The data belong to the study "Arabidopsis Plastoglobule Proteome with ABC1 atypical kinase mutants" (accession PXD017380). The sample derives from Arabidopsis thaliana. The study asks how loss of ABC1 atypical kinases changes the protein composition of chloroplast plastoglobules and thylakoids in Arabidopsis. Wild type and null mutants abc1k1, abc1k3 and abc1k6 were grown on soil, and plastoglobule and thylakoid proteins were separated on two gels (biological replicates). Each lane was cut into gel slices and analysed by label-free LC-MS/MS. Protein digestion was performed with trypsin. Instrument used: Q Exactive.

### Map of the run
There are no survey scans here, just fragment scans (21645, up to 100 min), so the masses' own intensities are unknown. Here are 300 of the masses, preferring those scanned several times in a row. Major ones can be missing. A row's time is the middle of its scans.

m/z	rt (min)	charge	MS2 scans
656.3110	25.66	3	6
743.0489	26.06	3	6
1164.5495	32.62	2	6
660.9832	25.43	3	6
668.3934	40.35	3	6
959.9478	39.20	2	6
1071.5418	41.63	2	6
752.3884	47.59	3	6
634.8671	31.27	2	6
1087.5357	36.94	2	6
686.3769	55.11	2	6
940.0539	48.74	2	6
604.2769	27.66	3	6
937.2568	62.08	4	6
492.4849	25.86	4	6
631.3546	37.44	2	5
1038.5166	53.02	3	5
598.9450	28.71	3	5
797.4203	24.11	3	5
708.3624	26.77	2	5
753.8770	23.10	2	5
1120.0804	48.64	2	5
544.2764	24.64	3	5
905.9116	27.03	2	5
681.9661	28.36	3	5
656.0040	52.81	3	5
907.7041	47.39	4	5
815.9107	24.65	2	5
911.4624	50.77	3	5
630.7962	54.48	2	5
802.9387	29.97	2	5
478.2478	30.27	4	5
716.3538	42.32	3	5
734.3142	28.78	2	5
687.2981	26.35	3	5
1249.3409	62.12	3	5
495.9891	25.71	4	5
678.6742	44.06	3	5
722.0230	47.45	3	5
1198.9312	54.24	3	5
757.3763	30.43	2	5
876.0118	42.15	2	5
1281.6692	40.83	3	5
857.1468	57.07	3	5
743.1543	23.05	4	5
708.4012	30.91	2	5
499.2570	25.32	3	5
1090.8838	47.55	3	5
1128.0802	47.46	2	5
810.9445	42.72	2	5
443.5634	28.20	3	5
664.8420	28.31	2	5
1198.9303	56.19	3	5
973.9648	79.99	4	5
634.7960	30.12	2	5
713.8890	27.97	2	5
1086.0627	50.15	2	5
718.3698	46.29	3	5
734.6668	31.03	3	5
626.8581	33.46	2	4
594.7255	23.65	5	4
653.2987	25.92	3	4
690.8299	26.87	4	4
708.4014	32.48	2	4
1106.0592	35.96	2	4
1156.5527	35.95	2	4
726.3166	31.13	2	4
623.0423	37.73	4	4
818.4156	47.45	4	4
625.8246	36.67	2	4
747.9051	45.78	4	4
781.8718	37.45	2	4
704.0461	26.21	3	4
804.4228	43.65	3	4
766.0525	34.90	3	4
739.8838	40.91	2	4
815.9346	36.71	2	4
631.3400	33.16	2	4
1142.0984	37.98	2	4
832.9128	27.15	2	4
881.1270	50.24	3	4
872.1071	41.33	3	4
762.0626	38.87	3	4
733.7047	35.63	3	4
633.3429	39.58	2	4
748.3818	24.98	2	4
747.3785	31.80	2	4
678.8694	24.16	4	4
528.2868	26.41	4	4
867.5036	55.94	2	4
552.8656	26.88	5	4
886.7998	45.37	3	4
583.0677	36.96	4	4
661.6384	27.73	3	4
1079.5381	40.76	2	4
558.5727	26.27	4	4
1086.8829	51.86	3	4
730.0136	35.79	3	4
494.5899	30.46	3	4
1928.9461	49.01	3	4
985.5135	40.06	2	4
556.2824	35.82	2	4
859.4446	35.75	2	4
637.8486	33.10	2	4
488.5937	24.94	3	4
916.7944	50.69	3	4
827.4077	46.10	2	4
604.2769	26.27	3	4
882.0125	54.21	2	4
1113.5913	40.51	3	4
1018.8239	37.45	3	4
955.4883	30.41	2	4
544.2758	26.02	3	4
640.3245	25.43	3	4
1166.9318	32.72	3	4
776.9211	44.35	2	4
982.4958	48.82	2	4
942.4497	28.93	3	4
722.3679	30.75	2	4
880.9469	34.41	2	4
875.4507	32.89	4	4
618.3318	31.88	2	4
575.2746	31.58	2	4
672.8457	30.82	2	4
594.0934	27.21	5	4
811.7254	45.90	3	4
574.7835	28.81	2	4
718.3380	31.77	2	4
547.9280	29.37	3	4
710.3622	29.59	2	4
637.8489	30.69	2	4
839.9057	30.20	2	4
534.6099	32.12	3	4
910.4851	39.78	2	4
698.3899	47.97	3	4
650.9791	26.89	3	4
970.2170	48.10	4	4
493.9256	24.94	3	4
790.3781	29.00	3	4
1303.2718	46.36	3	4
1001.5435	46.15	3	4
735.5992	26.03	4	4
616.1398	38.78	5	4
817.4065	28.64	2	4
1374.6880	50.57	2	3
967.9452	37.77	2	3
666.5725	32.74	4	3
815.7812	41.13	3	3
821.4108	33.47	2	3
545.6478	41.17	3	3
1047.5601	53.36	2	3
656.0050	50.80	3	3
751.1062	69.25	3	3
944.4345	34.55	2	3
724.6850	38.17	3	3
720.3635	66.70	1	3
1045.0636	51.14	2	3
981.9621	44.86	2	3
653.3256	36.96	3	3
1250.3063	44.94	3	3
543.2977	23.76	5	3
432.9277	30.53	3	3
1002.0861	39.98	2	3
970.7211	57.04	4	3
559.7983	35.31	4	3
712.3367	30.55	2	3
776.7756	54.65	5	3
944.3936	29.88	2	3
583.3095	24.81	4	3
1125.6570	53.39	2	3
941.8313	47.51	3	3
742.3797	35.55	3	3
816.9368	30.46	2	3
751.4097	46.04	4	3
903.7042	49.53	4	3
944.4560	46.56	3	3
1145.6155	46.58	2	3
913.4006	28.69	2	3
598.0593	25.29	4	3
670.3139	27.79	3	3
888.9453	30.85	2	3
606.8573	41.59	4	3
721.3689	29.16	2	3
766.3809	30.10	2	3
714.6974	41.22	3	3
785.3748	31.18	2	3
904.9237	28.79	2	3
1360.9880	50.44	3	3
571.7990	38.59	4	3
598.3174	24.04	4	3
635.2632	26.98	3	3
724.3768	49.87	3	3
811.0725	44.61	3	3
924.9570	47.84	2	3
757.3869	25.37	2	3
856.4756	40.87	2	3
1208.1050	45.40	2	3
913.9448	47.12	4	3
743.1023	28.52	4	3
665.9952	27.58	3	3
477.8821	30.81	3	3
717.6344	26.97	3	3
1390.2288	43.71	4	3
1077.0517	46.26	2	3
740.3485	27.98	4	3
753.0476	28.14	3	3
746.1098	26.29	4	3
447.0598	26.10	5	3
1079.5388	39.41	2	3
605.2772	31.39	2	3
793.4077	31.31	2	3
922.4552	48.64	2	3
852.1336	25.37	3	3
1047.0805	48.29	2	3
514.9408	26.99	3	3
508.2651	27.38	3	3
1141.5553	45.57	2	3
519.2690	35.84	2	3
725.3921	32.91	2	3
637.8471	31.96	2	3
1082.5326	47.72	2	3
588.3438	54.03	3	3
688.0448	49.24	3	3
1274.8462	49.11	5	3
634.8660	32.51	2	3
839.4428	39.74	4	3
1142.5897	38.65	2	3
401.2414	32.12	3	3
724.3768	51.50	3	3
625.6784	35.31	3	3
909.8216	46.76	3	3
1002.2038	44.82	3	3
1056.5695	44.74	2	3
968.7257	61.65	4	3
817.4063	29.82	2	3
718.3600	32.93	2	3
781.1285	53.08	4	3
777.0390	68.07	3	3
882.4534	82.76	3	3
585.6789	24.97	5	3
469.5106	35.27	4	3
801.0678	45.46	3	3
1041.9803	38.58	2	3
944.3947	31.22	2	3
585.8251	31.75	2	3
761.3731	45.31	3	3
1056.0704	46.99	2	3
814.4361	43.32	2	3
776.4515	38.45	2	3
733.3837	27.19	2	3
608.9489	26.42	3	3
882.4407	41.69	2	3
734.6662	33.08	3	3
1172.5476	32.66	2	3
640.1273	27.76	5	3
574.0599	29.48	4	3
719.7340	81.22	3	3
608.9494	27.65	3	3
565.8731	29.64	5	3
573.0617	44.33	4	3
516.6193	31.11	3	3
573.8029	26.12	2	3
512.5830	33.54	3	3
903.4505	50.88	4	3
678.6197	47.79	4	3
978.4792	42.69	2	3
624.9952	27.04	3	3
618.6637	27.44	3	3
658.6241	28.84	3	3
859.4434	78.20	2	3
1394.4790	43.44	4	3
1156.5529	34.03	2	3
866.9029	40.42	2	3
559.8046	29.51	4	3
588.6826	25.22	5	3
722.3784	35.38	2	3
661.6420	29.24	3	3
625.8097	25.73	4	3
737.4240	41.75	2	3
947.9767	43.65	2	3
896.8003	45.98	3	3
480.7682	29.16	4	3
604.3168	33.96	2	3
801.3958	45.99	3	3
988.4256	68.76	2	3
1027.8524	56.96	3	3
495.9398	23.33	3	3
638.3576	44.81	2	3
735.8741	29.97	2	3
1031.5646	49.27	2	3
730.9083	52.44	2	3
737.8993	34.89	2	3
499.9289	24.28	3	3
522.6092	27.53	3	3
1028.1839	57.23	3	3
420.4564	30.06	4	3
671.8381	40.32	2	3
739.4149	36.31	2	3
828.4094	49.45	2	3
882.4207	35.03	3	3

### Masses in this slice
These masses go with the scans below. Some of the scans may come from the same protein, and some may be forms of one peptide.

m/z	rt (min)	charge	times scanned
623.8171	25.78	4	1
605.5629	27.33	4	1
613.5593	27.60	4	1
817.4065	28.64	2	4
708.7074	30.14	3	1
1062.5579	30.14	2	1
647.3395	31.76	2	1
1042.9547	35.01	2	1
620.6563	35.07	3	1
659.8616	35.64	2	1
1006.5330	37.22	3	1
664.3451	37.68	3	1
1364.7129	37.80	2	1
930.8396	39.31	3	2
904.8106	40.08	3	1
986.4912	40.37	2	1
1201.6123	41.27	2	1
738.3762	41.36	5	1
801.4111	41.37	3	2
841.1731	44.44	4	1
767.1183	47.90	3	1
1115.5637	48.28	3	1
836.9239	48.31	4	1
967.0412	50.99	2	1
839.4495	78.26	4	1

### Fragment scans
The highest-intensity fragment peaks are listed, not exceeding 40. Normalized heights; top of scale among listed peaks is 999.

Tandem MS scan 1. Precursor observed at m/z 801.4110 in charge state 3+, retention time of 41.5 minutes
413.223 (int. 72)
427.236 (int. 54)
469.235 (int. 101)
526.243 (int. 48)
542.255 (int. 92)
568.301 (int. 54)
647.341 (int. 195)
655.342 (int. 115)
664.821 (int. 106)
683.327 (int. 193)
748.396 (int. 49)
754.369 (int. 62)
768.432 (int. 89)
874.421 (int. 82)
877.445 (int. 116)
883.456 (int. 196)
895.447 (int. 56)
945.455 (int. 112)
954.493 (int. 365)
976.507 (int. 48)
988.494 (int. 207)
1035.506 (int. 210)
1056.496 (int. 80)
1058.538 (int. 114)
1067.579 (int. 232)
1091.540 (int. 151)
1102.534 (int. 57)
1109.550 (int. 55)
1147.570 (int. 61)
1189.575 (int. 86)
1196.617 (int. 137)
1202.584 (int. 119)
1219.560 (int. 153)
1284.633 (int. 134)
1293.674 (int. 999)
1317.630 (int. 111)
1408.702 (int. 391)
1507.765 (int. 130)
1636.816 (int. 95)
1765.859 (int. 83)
Sequence: QLNAPLEEVDPEIADIIEHEK - 99%
Protein: Serine hydroxymethyltransferase 1, mitochondrial (SHM1, Q9SZJ5)
Peaks accounted for: 427.236 b_4; 469.235 y_8-NH3(2+); 542.255 y_4; 568.301 int PLEEV; 647.341 y_11(2+); 655.342 y_5; 683.327 int PLEEVD; 748.396 b_7-H2O; 768.432 y_6; 874.421 y_15-H2O(2+); 877.445 b_8-H2O; 883.456 y_7; 895.447 b_8; 954.493 y_8; 976.507 b_9-H2O; 988.494 y_17(2+); 1067.579 y_9; 1091.540 b_10-H2O; 1109.550 b_10; 1189.575 b_11-NH3; 1196.617 y_10; 1293.674 y_11; 1317.630 b_12-H2O; 1408.702 y_12; 1507.765 y_13; 1636.816 y_14; 1765.859 y_15

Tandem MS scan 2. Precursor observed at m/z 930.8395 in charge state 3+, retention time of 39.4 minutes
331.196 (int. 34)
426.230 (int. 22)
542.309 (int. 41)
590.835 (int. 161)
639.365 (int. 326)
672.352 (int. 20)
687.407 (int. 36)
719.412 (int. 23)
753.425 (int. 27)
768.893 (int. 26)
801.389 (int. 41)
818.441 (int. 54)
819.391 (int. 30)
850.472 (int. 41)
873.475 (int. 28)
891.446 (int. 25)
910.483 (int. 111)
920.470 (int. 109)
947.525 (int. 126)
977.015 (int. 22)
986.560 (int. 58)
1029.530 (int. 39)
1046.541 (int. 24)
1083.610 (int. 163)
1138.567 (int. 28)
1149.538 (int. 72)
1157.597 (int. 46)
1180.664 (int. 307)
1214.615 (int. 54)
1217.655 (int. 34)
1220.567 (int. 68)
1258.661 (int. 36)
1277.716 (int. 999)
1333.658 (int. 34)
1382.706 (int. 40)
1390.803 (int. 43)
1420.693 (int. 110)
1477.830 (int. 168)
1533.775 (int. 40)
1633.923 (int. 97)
Sequence: AALTSLDM(ox)PLQGVSLPPPLADKVEPSK - 99%
Protein: Probable mitochondrial-processing peptidase subunit alpha-1, mitochondrial (MPPalpha1, Q9ZU25)
Peaks accounted for: 331.196 y_3; 542.309 y_10(2+); 590.835 y_11(2+); 639.365 y_12(2+); 672.352 b_7; 687.407 y_6; 801.389 b_8-H2O; 819.391 b_8; 873.475 y_8; 986.560 y_9; 1029.530 b_10; 1083.610 y_10; 1157.597 b_11; 1180.664 y_11; 1214.615 b_12; 1217.655 y_23(2+); 1277.716 y_12; 1382.706 b_14-H2O; 1390.803 y_13; 1477.830 y_14; 1633.923 y_16

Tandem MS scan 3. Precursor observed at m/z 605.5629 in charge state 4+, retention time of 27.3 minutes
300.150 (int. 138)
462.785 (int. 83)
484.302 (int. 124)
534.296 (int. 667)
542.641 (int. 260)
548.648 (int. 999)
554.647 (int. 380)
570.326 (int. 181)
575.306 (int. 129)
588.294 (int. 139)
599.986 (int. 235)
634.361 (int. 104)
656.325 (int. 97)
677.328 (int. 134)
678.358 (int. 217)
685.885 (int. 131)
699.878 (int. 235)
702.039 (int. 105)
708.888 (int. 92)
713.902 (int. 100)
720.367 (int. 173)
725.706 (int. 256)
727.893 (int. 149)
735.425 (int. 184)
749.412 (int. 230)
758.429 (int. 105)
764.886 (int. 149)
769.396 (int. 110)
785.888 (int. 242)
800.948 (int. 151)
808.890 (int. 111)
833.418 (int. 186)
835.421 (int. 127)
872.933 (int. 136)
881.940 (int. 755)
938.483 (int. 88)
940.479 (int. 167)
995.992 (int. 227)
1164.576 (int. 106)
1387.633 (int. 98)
Sequence: IMALDLPHGGHLSHGYQTDTKK - 90%
Protein: Serine hydroxymethyltransferase 1, mitochondrial (SHM1, Q9SZJ5) (or a close relative)
Peaks accounted for: 575.306 y_5-NH3; 588.294 y_16(3+); 702.039 y_19(3+); 725.706 y_20(3+); 764.886 y_14(2+); 769.396 y_21(3+); 833.418 y_15(2+); 872.933 y_16-H2O(2+); 881.940 y_16(2+); 938.483 y_17(2+); 940.479 y_8; 995.992 y_18(2+); 1164.576 y_10

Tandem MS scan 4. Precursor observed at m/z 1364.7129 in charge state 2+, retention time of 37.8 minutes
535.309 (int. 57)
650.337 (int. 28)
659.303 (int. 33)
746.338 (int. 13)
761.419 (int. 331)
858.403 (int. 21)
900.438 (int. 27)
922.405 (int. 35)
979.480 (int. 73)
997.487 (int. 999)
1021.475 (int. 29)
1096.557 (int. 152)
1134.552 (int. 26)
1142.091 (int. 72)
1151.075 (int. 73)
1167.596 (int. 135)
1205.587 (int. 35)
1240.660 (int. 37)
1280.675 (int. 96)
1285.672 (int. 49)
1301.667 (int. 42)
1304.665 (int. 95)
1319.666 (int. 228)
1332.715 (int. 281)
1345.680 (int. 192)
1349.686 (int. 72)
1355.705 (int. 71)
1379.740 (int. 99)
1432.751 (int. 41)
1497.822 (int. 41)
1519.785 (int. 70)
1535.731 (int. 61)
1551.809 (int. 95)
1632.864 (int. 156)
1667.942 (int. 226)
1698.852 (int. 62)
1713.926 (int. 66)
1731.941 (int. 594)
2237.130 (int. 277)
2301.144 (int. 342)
Sequence: VISKPLTM(ox)GSFGDVLAVPSYDTISSK - 90%
Protein: Probable mitochondrial-processing peptidase subunit alpha-1, mitochondrial (MPPalpha1, Q9ZU25)
Peaks accounted for: 535.309 y_5; 650.337 y_6; 900.438 y_8; 979.480 y_9-H2O; 997.487 y_9; 1096.557 y_10; 1151.075 y_22(2+); 1167.596 y_11; 1280.675 y_12; 1332.715 precursor-CH4SO(2+); 1349.686 b_13; 1355.705 precursor-H2O(2+); 1379.740 y_13; 1551.809 y_15; 1632.864 b_16; 1667.942 b_17-CH4SO; 1698.852 y_16; 1713.926 b_17-H2O; 1731.941 b_17; 2237.130 y_22-CH4SO; 2301.144 y_22

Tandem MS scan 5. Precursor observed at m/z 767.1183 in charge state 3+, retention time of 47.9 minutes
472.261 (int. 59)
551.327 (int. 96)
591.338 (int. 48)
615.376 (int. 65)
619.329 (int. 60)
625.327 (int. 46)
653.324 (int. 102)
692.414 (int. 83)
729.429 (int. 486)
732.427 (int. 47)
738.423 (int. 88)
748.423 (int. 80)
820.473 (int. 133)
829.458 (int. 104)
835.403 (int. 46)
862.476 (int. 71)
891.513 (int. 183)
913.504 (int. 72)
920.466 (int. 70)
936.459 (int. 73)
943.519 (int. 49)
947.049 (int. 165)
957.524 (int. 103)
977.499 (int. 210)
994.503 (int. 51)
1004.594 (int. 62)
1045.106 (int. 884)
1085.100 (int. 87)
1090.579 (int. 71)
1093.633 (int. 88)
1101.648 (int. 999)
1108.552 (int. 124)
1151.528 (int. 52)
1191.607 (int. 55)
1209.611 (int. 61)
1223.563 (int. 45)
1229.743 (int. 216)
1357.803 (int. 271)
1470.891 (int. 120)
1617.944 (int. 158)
Sequence: LPPVFQFLQKPLAQFISVAR - 99%
Protein: Ferrochelatase-2, chloroplastic (FC2, O04921)
Peaks accounted for: 472.261 int PVFQ; 551.327 y_10(2+); 591.338 b_10-NH3(2+); 615.376 y_11(2+); 619.329 int PVFQF; 692.414 y_6; 729.429 y_19(3+); 820.473 y_7; 829.458 b_7; 891.513 y_8; 947.049 y_16(2+); 1004.594 y_9; 1045.106 y_18(2+); 1093.633 y_19(2+); 1101.648 y_10; 1229.743 y_11; 1357.803 y_12; 1470.891 y_13; 1617.944 y_14

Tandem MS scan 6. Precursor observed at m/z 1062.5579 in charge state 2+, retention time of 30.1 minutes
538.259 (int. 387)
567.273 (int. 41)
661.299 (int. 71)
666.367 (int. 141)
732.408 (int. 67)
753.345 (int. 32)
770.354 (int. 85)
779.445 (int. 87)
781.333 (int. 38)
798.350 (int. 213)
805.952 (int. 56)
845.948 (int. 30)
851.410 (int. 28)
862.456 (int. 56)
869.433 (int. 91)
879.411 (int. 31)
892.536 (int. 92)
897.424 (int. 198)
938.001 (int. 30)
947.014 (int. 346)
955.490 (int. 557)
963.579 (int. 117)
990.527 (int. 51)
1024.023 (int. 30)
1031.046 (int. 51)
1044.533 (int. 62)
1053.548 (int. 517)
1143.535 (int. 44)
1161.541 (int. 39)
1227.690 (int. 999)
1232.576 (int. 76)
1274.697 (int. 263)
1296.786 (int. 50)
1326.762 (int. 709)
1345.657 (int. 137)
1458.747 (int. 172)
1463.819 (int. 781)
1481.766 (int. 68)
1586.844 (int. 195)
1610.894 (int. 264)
Sequence: SGSPANFHVYTALLKPHER - 99%
Protein: Serine hydroxymethyltransferase 1, mitochondrial (SHM1, Q9SZJ5)
Peaks accounted for: 567.273 int PANFH; 661.299 b_7; 666.367 y_5; 732.408 y_12(2+); 779.445 y_6; 781.333 b_8-NH3; 798.350 b_8; 805.952 y_13(2+); 869.433 a_9; 879.411 b_9-H2O; 892.536 y_7; 897.424 b_9; 938.001 y_16-H2O(2+); 947.014 y_16(2+); 963.579 y_8; 990.527 y_17(2+); 1053.548 precursor-H2O(2+); 1143.535 b_11-H2O; 1161.541 b_11; 1227.690 y_10; 1232.576 b_12; 1326.762 y_11; 1345.657 b_13; 1458.747 b_14; 1463.819 y_12; 1586.844 b_15; 1610.894 y_13

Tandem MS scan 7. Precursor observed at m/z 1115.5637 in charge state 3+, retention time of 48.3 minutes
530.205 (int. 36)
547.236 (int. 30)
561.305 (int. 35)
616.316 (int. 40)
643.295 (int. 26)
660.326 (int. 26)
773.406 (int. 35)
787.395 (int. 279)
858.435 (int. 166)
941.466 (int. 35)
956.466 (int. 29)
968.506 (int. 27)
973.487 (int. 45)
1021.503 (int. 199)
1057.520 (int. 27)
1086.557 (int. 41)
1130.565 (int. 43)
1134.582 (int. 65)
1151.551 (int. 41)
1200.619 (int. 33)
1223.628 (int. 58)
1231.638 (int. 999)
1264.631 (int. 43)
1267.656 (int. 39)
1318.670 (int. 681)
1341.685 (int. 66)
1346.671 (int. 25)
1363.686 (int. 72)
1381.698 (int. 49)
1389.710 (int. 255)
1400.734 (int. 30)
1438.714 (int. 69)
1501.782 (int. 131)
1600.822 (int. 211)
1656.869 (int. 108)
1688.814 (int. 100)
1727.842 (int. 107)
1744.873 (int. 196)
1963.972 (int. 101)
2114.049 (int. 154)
Sequence: NPMGFLLEAIHSAGYSGPLASPLYAPESALDR - 99%
Protein: Probable mitochondrial-processing peptidase subunit alpha-1, mitochondrial (MPPalpha1, Q9ZU25)
Peaks accounted for: 530.205 b_5-NH3; 547.236 b_5; 561.305 y_5; 616.316 y_11(2+); 643.295 b_6-NH3; 660.326 b_6; 773.406 b_7; 787.395 y_7; 858.435 y_8; 956.466 b_9-NH3; 973.487 b_9; 1021.503 y_9; 1057.520 b_21(2+); 1086.557 b_10; 1134.582 y_10; 1223.628 b_11; 1231.638 y_11; 1318.670 y_12; 1363.686 b_13-H2O; 1381.698 b_13; 1389.710 y_13; 1438.714 b_14; 1501.782 y_29(2+); 1656.869 y_16; 1688.814 b_16; 1727.842 b_17-H2O; 1963.972 y_19; 2114.049 b_21

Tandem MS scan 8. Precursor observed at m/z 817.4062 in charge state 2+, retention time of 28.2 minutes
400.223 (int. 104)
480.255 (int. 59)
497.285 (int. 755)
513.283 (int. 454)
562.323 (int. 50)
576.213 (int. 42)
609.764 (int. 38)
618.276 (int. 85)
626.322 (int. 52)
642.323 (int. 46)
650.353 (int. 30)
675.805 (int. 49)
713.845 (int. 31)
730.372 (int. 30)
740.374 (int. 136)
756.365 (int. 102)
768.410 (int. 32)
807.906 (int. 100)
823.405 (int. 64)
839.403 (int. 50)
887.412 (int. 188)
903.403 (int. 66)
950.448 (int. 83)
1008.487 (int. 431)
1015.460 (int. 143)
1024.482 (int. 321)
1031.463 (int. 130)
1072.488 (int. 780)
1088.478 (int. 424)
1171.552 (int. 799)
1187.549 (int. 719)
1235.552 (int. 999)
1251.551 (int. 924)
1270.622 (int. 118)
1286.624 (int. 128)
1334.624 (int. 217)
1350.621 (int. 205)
Sequence: no confident match

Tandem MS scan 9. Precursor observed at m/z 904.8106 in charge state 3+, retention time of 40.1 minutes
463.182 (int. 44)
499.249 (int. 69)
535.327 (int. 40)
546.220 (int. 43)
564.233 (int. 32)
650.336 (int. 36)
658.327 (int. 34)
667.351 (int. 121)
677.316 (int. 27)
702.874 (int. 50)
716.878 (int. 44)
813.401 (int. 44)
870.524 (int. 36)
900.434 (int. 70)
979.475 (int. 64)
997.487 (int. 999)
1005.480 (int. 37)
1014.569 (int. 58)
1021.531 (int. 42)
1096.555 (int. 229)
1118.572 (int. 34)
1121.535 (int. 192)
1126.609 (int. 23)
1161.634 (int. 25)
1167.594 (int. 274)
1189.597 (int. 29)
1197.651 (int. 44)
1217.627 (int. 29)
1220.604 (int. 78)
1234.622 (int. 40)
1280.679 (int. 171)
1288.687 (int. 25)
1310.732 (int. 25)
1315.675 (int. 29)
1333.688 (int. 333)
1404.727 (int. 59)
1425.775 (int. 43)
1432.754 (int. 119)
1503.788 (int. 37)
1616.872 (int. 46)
Relative to scan 4, this peptide measures about 16.00 Da lighter. Shared peaks include scan 4's y_6, y_8, y_9, y_10, y_11 and y_12. Moved by the same mass: that scan's b_13 to 1333.688, b_16 to 1616.872.
Sequence: VISKPLTMGSFGDVLAVPSYDTISSK - 90%
Protein: Probable mitochondrial-processing peptidase subunit alpha-1, mitochondrial (MPPalpha1, Q9ZU25)
Peaks accounted for: 463.182 int PSYD; 499.249 y_9(2+); 564.233 int PSYDT; 650.336 y_6; 667.351 b_13(2+); 677.316 int PSYDTI; 716.878 b_14(2+); 813.401 y_7; 870.524 b_8; 900.434 y_8; 979.475 y_9-H2O; 997.487 y_9; 1014.569 b_10; 1096.555 y_10; 1161.634 b_11; 1167.594 y_11; 1280.679 y_12; 1315.675 b_13-H2O; 1333.688 b_13; 1432.754 b_14; 1616.872 b_16

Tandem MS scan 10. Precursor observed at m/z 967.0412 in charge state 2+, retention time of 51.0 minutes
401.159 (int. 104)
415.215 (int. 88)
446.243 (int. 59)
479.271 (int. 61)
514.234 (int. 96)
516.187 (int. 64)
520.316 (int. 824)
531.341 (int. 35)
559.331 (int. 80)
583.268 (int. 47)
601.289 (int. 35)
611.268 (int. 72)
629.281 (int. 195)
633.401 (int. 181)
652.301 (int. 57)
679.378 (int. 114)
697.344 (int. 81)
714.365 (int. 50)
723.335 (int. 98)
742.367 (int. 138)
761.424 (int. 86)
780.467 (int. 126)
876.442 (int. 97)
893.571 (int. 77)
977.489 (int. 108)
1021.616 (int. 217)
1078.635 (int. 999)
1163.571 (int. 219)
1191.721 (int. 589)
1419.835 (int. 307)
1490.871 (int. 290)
Sequence: LDDVADLLGGALFLPLYK - 99%
Protein: Carotene epsilon-monooxygenase, chloroplastic (CYP97C1, Q6TBX7)
Peaks accounted for: 520.316 y_4; 601.289 a_6; 611.268 b_6-H2O; 629.281 b_6; 633.401 y_5; 742.367 b_7; 780.467 y_6; 1021.616 y_9; 1078.635 y_10; 1191.721 y_11; 1419.835 y_13; 1490.871 y_14

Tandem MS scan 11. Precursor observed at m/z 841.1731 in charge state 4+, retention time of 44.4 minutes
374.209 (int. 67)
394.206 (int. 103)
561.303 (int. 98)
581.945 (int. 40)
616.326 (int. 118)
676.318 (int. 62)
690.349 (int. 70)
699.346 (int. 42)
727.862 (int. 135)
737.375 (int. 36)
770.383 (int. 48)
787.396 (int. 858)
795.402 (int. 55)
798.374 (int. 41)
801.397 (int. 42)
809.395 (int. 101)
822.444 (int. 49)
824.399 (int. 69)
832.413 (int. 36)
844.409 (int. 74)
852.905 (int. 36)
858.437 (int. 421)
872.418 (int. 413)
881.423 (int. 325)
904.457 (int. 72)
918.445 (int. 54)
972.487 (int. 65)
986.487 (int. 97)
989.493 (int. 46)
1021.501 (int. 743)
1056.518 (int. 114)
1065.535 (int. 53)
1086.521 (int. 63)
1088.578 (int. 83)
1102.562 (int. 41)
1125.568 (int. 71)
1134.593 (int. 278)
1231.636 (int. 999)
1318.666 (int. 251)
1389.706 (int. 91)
Sequence: NPM(ox)GFLLEAIHSAGYSGPLASPLYAPESALDR selected as M+1 - 90%; alternatively NP(ox)MGFLLEAIHSAGYSGPLASPLYAPESALDR selected as M+1 - 10%
These differ only in where the modification sits.
Protein: Probable mitochondrial-processing peptidase subunit alpha-1, mitochondrial (MPPalpha1, Q9ZU25)
Fragments explained for the leading candidate: 374.209 int PLY; 394.206 y_7(2+); 561.303 y_5; 616.326 y_11(2+); 676.318 b_6; 690.349 y_6; 699.346 b_13(2+); 727.862 b_14(2+); 770.383 y_7-NH3; 787.396 y_7; 809.395 b_15(2+); 844.409 b_16-NH3(2+); 852.905 b_16(2+); 858.437 y_8; 872.418 b_17-H2O(2+); 881.423 b_17(2+); 918.445 b_8; 986.487 b_19(2+); 989.493 b_9; 1021.501 y_9; 1056.518 b_21-H2O(2+); 1065.535 b_21(2+); 1102.562 b_10; 1134.593 y_10; 1231.636 y_11; 1318.666 y_12; 1389.706 y_13

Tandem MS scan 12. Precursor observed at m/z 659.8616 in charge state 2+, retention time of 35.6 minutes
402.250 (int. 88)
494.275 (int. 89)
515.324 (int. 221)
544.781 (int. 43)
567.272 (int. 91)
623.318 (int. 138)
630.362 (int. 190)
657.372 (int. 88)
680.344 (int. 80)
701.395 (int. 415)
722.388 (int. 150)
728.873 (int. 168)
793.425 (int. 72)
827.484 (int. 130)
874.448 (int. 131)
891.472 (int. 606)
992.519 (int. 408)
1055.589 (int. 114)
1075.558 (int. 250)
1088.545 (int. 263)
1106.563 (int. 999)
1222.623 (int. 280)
Sequence: VINTW(kyn)ADIINR - 90%
Protein: Photosystem II protein D1 (psbA, P83755)
Peaks accounted for: 402.250 y_3; 515.324 y_4; 544.781 y_9-H2O(2+); 630.362 y_5; 701.395 y_6; 874.448 y_7-NH3; 891.472 y_7; 992.519 y_8; 1088.545 y_9-H2O; 1106.563 y_9

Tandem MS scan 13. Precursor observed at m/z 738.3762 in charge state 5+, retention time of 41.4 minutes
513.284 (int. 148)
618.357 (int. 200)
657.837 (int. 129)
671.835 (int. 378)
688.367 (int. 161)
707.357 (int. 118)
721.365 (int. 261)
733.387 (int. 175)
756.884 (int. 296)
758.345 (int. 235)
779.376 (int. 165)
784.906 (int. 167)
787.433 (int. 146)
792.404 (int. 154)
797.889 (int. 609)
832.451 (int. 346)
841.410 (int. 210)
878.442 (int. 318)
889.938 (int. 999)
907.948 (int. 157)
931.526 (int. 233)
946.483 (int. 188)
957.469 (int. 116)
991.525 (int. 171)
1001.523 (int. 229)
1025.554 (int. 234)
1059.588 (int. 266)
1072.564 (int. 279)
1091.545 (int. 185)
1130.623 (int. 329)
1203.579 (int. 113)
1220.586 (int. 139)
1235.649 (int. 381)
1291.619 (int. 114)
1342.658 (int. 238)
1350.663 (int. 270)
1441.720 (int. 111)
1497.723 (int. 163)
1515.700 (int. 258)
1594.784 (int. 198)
Sequence: AVM(ox)LADM(ox)AHISGLVAANVIPSPFDYADVVTTTTHK - 90%
Protein: Serine hydroxymethyltransferase 1, mitochondrial (SHM1, Q9SZJ5)
Peaks accounted for: 671.835 b_13(2+); 688.367 y_6; 721.365 b_14(2+); 756.884 b_15(2+); 787.433 y_7; 792.404 b_16(2+); 797.889 y_14(2+); 841.410 y_15(2+); 889.938 y_16(2+); 946.483 y_17(2+); 1001.523 y_9; 1072.564 y_10; 1235.649 y_11; 1342.658 b_13; 1350.663 y_12; 1441.720 b_14; 1497.723 y_13; 1594.784 y_14

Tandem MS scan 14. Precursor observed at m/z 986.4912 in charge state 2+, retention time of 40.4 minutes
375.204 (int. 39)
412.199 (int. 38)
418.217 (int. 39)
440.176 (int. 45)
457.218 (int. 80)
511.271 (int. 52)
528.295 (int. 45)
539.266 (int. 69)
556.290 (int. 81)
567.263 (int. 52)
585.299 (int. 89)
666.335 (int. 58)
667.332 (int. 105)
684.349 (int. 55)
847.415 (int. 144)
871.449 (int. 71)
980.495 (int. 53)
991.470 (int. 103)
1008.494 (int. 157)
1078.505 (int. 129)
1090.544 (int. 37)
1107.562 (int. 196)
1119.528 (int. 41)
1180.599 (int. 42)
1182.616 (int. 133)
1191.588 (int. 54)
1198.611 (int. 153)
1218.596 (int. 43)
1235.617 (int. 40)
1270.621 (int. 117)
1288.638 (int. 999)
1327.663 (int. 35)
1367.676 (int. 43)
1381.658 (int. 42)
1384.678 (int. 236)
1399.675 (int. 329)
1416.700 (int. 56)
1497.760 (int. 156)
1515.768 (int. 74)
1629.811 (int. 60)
Sequence: WGVNVQPLSGSPANFHVY - 99%
Protein: Serine hydroxymethyltransferase 1, mitochondrial (SHM1, Q9SZJ5)
Peaks accounted for: 457.218 b_4; 528.295 a_5; 539.266 b_5-NH3; 556.290 b_5; 666.335 b_6-H2O; 684.349 b_6; 847.415 y_7; 991.470 y_9; 1078.505 y_10; 1107.562 b_11-H2O; 1191.588 y_11; 1270.621 y_12-H2O; 1288.638 y_12; 1399.675 y_13-NH3; 1416.700 y_13; 1497.760 y_14-H2O; 1515.768 y_14; 1629.811 y_15

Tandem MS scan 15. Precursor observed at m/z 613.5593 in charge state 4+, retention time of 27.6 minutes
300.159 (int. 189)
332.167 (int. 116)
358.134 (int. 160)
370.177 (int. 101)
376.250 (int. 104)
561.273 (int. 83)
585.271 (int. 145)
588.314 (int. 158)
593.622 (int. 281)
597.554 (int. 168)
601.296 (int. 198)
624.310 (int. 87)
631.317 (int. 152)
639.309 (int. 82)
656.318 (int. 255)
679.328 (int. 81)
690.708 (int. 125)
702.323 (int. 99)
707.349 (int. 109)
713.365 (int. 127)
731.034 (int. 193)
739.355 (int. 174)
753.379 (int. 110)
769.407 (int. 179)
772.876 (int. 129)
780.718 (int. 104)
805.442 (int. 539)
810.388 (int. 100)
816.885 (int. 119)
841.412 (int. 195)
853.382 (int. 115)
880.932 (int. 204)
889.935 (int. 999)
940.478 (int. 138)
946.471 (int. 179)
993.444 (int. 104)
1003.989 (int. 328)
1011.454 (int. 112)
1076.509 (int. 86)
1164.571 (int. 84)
Sequence: IM(ox)ALDLPHGGH(ox)LSHGYQTDTKK - 30%; alternatively IM(ox)ALDLPHGGHLSH(ox)GYQTDTKK - 5%
These differ only in where the modification sits.
Protein: Serine hydroxymethyltransferase 1, mitochondrial (SHM1, Q9SZJ5) (or a close relative), if the peptide is right
Fragments explained for the leading candidate: 332.167 b_3; 376.250 y_3; 561.273 y_15(3+); 593.622 y_16(3+); 597.554 precursor-CH4SO(4+); 631.317 y_17(3+); 707.349 y_19(3+); 731.034 y_20(3+); 772.876 y_14(2+); 841.412 y_15(2+); 880.932 y_16-H2O(2+); 889.935 y_16(2+); 940.478 y_8; 946.471 y_17(2+); 1003.989 y_18(2+); 1164.571 y_10

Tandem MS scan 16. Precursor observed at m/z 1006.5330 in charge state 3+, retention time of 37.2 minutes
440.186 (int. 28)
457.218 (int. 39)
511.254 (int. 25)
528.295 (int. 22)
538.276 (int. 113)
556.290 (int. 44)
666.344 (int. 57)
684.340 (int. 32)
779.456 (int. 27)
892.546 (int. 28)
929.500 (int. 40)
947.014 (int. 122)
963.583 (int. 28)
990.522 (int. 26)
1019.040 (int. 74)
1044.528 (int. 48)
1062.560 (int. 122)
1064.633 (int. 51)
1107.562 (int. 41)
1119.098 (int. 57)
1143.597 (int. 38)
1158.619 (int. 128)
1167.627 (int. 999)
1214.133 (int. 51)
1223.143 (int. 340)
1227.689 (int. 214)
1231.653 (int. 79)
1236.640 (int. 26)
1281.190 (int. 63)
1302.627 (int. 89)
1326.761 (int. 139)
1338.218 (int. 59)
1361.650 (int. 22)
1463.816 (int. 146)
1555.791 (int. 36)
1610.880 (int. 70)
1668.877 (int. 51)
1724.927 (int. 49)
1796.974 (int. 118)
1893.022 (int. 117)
Against scan 6, the neutral mass is about 893.48 Da heavier. The peaks in common include that scan's y_7, y_8, y_10, y_11, y_12, y_13, y_16(2+) and y_17(2+).
Sequence: WGVNVQPLSGSPANFHVYTALLKPHER - 99%
Protein: Serine hydroxymethyltransferase 1, mitochondrial (SHM1, Q9SZJ5)
Peaks accounted for: 457.218 b_4; 528.295 a_5; 538.276 y_4; 556.290 b_5; 666.344 b_6-H2O; 779.456 y_6; 892.546 y_7; 947.014 y_16(2+); 963.583 y_8; 990.522 y_17(2+); 1019.040 y_18(2+); 1062.560 y_19(2+); 1064.633 y_9; 1107.562 b_11-H2O; 1119.098 y_20(2+); 1158.619 y_21-H2O(2+); 1167.627 y_21(2+); 1223.143 y_22-NH3(2+); 1227.689 y_10; 1231.653 y_22(2+); 1281.190 y_23(2+); 1326.761 y_11; 1338.218 y_24(2+); 1463.816 y_12; 1610.880 y_13; 1724.927 y_14; 1893.022 y_16

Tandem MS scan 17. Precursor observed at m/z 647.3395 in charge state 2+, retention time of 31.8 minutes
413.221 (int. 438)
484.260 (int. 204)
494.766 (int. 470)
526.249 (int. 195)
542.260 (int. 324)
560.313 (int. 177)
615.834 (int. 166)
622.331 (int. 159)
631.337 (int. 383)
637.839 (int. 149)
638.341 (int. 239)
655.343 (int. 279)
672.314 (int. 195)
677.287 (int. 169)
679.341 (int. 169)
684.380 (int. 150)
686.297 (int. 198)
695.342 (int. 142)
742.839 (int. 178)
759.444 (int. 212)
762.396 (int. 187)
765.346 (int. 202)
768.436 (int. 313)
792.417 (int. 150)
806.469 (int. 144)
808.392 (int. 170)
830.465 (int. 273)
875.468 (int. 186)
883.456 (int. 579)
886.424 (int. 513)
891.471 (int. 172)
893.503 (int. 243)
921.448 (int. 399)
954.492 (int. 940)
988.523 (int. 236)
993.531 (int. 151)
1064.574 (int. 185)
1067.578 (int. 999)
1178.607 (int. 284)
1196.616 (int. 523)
Compared with scan 1, the neutral mass is about 1108.55 Da lighter. Shared peaks include scan 1's y_4, y_5, y_6, y_7, y_8, y_9 and y_10.
Sequence: PEIADIIEHEK - 99%
Protein: Serine hydroxymethyltransferase 1, mitochondrial (SHM1, Q9SZJ5)
Peaks accounted for: 413.221 y_3; 526.249 b_5; 542.260 y_4; 638.341 precursor-H2O(2+); 655.343 y_5; 768.436 y_6; 883.456 y_7; 954.492 y_8; 1067.578 y_9; 1178.607 y_10-H2O; 1196.616 y_10

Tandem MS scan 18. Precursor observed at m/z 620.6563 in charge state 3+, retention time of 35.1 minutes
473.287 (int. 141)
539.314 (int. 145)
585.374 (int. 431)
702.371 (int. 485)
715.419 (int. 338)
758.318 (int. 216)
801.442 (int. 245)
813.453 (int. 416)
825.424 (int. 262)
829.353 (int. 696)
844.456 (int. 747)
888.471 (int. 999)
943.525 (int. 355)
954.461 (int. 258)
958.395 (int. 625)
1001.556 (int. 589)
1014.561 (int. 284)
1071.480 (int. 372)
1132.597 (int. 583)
Sequence: VNTGQDIMISVYNIHR - 90%
Protein: Carotene epsilon-monooxygenase, chloroplastic (CYP97C1, Q6TBX7)
Peaks accounted for: 702.371 y_5; 801.442 y_6; 888.471 y_7; 1001.556 y_8; 1132.597 y_9

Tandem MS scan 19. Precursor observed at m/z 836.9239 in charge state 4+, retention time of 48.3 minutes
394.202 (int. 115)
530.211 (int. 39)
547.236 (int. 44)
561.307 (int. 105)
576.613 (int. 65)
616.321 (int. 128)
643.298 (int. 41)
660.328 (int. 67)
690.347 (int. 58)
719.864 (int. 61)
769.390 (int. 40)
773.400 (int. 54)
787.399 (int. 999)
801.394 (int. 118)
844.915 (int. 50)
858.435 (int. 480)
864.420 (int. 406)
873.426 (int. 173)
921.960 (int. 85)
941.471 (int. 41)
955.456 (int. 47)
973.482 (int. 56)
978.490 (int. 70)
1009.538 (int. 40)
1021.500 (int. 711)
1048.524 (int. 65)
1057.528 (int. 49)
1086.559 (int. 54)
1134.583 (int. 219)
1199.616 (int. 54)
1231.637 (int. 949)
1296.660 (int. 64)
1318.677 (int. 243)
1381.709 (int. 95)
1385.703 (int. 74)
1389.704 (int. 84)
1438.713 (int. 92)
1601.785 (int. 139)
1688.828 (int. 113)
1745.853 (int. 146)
The same neutral mass as scan 7, at another charge and at about the same time. Recurring here: scan 7's y_7, y_8, y_9, y_10, y_11, y_11(2+), y_12 and y_13.
Sequence: NPMGFLLEAIHSAGYSGPLASPLYAPESALDR - 99%
Protein: Probable mitochondrial-processing peptidase subunit alpha-1, mitochondrial (MPPalpha1, Q9ZU25)
Peaks accounted for: 394.202 y_7(2+); 530.211 b_5-NH3; 547.236 b_5; 561.307 y_5; 616.321 y_11(2+); 643.298 b_6-NH3; 660.328 b_6; 690.347 y_6; 719.864 b_14(2+); 769.390 y_7-H2O; 773.400 b_7; 787.399 y_7; 801.394 b_15(2+); 844.915 b_16(2+); 858.435 y_8; 864.420 b_17-H2O(2+); 873.426 b_17(2+); 921.960 b_18(2+); 973.482 b_9; 978.490 b_19(2+); 1021.500 y_9; 1048.524 b_21-H2O(2+); 1057.528 b_21(2+); 1086.559 b_10; 1134.583 y_10; 1231.637 y_11; 1318.677 y_12; 1381.709 b_13; 1389.704 y_13; 1438.713 b_14; 1601.785 b_15; 1688.828 b_16; 1745.853 b_17

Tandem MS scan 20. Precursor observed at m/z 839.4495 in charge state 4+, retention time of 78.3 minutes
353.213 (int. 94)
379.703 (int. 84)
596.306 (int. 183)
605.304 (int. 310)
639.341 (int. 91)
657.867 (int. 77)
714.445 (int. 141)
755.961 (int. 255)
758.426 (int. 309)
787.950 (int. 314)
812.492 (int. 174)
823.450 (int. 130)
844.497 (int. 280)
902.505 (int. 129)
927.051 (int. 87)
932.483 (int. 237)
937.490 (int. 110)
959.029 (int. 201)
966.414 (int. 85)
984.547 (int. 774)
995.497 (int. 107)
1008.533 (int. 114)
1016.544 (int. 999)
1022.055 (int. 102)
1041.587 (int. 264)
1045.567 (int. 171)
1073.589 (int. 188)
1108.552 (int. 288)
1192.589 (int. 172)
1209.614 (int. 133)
Sequence: no peptide assigned

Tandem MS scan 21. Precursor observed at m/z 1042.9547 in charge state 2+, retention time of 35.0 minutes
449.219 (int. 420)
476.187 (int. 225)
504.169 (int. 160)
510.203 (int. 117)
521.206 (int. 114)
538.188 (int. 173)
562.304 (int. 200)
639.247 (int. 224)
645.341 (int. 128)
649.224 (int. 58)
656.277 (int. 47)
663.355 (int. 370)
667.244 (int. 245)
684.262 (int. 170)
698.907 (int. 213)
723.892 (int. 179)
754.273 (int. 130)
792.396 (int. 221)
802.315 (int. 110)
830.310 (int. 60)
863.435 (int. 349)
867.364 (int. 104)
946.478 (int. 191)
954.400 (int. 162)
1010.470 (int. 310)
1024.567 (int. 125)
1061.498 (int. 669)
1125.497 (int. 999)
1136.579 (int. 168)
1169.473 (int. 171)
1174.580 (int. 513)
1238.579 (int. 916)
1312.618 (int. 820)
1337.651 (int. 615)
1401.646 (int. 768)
Sequence: YYGGNEYIDM(ox)AETLC(pam)QK - 75%
Protein: Serine hydroxymethyltransferase 1, mitochondrial (SHM1, Q9SZJ5) (or a close relative), if the peptide is right
Peaks accounted for: 449.219 y_3; 562.304 y_4; 645.341 y_5-H2O; 663.355 y_5; 667.244 b_6-NH3; 684.262 b_6; 792.396 y_6; 830.310 b_7-NH3; 863.435 y_7; 1010.470 y_8; 1061.498 y_9-CH4SO; 1125.497 y_9; 1174.580 y_10-CH4SO; 1238.579 y_10; 1337.651 y_11-CH4SO; 1401.646 y_11

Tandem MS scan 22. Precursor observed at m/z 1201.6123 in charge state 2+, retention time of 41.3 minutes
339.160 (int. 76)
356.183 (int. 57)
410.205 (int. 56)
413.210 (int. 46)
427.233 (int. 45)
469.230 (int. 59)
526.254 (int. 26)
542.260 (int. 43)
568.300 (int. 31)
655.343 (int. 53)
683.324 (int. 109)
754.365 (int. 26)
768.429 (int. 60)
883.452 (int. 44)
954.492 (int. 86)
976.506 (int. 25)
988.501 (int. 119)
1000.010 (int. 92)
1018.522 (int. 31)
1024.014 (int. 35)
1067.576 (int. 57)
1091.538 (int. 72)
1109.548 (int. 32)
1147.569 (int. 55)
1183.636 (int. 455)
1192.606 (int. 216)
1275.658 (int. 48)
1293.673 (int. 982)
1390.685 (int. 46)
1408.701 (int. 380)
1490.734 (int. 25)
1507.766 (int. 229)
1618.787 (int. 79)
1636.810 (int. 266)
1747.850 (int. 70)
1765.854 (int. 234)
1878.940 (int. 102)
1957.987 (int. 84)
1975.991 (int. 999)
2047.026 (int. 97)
The same neutral mass as scan 1, in a different charge state and at about the same time. Shared peaks include scan 1's y_8, y_9, y_11, y_12, y_13, y_14, y_15 and y_17(2+).
Sequence: QLNAPLEEVDPEIADIIEHEK - 99%
Protein: Serine hydroxymethyltransferase 1, mitochondrial (SHM1, Q9SZJ5)
Peaks accounted for: 410.205 b_4-NH3; 427.233 b_4; 469.230 int PLEE; 526.254 int PEIAD; 542.260 y_4; 568.300 int PLEEV; 655.343 y_5; 683.324 int PLEEVD; 768.429 y_6; 883.452 y_7; 954.492 y_8; 976.506 b_9-H2O; 988.501 y_17(2+); 1024.014 y_18(2+); 1067.576 y_9; 1091.538 b_10-H2O; 1109.548 b_10; 1192.606 precursor-H2O(2+); 1275.658 y_11-H2O; 1293.673 y_11; 1390.685 y_12-H2O; 1408.701 y_12; 1490.734 y_13-NH3; 1507.766 y_13; 1618.787 y_14-H2O; 1636.810 y_14; 1765.854 y_15; 1878.940 y_16; 1957.987 y_17-H2O; 1975.991 y_17; 2047.026 y_18

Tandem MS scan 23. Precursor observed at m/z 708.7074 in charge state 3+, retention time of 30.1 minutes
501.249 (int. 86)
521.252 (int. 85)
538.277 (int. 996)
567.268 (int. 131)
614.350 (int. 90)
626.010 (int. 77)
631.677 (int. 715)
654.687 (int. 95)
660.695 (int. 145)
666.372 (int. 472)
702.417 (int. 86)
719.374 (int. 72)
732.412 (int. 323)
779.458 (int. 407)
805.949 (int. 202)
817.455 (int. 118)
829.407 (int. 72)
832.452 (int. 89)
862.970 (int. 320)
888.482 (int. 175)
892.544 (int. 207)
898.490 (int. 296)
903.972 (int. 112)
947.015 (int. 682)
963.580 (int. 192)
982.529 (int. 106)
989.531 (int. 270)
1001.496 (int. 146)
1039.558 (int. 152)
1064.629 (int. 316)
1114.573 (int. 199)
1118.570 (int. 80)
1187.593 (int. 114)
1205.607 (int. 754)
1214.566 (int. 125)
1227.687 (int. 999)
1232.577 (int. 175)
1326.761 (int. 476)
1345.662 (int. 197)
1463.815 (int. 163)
Same neutral mass as scan 6, at another charge and at about the same time. Shared peaks include scan 6's y_7, y_8, y_10, y_11, y_12, y_12(2+), y_13(2+) and y_16(2+).
Sequence: SGSPANFHVYTALLKPHER - 99%
Protein: Serine hydroxymethyltransferase 1, mitochondrial (SHM1, Q9SZJ5)
Peaks accounted for: 501.249 int HVYT; 521.252 y_4-NH3; 538.277 y_4; 567.268 int PANFH; 614.350 y_10(2+); 631.677 y_16(3+); 660.695 y_17(3+); 666.372 y_5; 732.412 y_12(2+); 779.458 y_6; 805.949 y_13(2+); 862.970 y_14(2+); 892.544 y_7; 898.490 y_15(2+); 947.015 y_16(2+); 963.580 y_8; 1064.629 y_9; 1214.566 b_12-H2O; 1227.687 y_10; 1232.577 b_12; 1326.761 y_11; 1345.662 b_13; 1463.815 y_12

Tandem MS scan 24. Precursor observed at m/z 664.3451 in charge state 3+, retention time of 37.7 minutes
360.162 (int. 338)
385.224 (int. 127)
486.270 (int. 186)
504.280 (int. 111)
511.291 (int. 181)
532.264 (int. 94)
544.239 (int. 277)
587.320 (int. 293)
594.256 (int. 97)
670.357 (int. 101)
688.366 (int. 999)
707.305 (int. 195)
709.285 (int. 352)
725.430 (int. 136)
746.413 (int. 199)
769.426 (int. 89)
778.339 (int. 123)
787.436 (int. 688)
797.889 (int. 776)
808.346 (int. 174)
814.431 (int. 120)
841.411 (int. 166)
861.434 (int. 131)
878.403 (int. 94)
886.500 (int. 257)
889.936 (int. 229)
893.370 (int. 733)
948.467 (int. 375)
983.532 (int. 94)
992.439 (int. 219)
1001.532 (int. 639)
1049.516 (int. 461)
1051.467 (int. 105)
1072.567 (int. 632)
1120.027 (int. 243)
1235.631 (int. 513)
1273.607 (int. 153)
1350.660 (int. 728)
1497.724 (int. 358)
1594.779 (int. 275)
Compared with scan 13, this peptide measures about 1696.83 Da lighter. The peaks in common include that scan's y_10, y_11, y_12, y_13, y_14, y_14(2+), y_15(2+) and y_16(2+).
Sequence: VIPSPFDYADVVTTTTHK - 99%
Protein: Serine hydroxymethyltransferase 1, mitochondrial (SHM1, Q9SZJ5)
Peaks accounted for: 385.224 y_3; 486.270 y_4; 544.239 int PSPFD; 587.320 y_5; 594.256 int PFDYA; 670.357 y_6-H2O; 688.366 y_6; 707.305 int PSPFDY; 709.285 int PFDYAD; 769.426 y_7-H2O; 787.436 y_7; 797.889 y_14(2+); 841.411 y_15(2+); 886.500 y_8; 889.936 y_16(2+); 1001.532 y_9; 1072.567 y_10; 1235.631 y_11; 1350.660 y_12; 1497.724 y_13; 1594.779 y_14

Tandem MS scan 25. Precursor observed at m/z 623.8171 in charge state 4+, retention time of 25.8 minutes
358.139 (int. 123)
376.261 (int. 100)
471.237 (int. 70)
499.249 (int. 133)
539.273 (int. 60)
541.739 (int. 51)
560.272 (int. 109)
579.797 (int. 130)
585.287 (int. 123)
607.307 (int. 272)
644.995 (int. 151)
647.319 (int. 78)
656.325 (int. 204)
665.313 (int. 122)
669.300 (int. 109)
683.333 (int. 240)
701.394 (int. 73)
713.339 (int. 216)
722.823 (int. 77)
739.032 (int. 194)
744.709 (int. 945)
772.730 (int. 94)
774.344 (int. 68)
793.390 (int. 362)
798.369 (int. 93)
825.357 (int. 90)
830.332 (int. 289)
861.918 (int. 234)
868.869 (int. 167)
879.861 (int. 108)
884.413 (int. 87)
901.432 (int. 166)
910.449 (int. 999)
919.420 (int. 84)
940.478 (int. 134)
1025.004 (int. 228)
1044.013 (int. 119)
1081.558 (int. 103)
Sequence: IM(ox)ALDLPHGGH(cam)LSHGYQTDTKK - 25%; alternatively IM(ox)ALDLPHGGHLSH(cam)GYQTDTKK - 10%
These differ only in where the modification sits.
Protein: Serine hydroxymethyltransferase 1, mitochondrial (SHM1, Q9SZJ5) (or a close relative), if the peptide is right
Fragments explained for the leading candidate: 376.261 y_3; 539.273 y_9(2+); 560.272 b_5; 607.307 y_16(3+); 644.995 y_17(3+); 656.325 int PHGGH(cam)L; 683.333 y_18(3+); 744.709 y_20(3+); 793.390 y_14(2+); 861.918 y_15(2+); 901.432 y_16-H2O(2+); 910.449 y_16(2+); 940.478 y_8

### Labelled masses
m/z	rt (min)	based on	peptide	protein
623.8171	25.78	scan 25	IM(ox)ALDLPHGGH(cam)LSHGYQTDTKK (only a guess)	SHM1 (or a close relative), if the peptide is right
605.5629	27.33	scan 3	IMALDLPHGGHLSHGYQTDTKK	SHM1 (or a close relative)
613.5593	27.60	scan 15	IM(ox)ALDLPHGGH(ox)LSHGYQTDTKK (only a guess)	SHM1 (or a close relative), if the peptide is right
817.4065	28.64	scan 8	not assigned	-
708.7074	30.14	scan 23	SGSPANFHVYTALLKPHER	SHM1
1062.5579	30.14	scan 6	SGSPANFHVYTALLKPHER	SHM1
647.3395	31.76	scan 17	PEIADIIEHEK	SHM1
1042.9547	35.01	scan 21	YYGGNEYIDM(ox)AETLC(pam)QK (uncertain)	SHM1 (or a close relative), if the peptide is right
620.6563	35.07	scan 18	VNTGQDIMISVYNIHR	CYP97C1
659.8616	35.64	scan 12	VINTW(kyn)ADIINR	psbA
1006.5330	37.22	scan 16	WGVNVQPLSGSPANFHVYTALLKPHER	SHM1
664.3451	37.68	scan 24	VIPSPFDYADVVTTTTHK	SHM1
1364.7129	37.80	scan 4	VISKPLTM(ox)GSFGDVLAVPSYDTISSK	MPPalpha1
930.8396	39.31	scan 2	AALTSLDM(ox)PLQGVSLPPPLADKVEPSK	MPPalpha1
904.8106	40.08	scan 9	VISKPLTMGSFGDVLAVPSYDTISSK	MPPalpha1
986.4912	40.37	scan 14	WGVNVQPLSGSPANFHVY	SHM1
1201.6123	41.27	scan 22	QLNAPLEEVDPEIADIIEHEK	SHM1
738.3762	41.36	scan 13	AVM(ox)LADM(ox)AHISGLVAANVIPSPFDYADVVTTTTHK	SHM1
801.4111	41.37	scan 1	QLNAPLEEVDPEIADIIEHEK	SHM1
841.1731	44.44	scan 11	NPM(ox)GFLLEAIHSAGYSGPLASPLYAPESALDR selected as M+1 (site uncertain)	MPPalpha1
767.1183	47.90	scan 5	LPPVFQFLQKPLAQFISVAR	FC2
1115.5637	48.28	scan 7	NPMGFLLEAIHSAGYSGPLASPLYAPESALDR	MPPalpha1
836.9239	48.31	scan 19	NPMGFLLEAIHSAGYSGPLASPLYAPESALDR	MPPalpha1
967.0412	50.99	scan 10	LDDVADLLGGALFLPLYK	CYP97C1
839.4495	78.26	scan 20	not assigned	-

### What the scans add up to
- Scans 1, 3, 6, 13, 14, 16, 17, 22, 23 and 24: 8 peptides of Serine hydroxymethyltransferase 1, mitochondrial (SHM1, Q9SZJ5). These scans cover residues 50-70, 140-188 and 252-286 of its 517 residues. 1 of the peptides could also come from a close relative. Scans 15, 21 and 25 may belong here too.
- Scans 2, 4, 7, 9, 11 and 19: 3 peptides of Probable mitochondrial-processing peptidase subunit alpha-1, mitochondrial (MPPalpha1, Q9ZU25). These scans cover residues 51-77, 208-239 and 476-501 of its 503 residues.
- Scans 10 and 18: 2 peptides of Carotene epsilon-monooxygenase, chloroplastic (CYP97C1, Q6TBX7). These scans cover residues 86-103 and 430-445 of its 539 residues.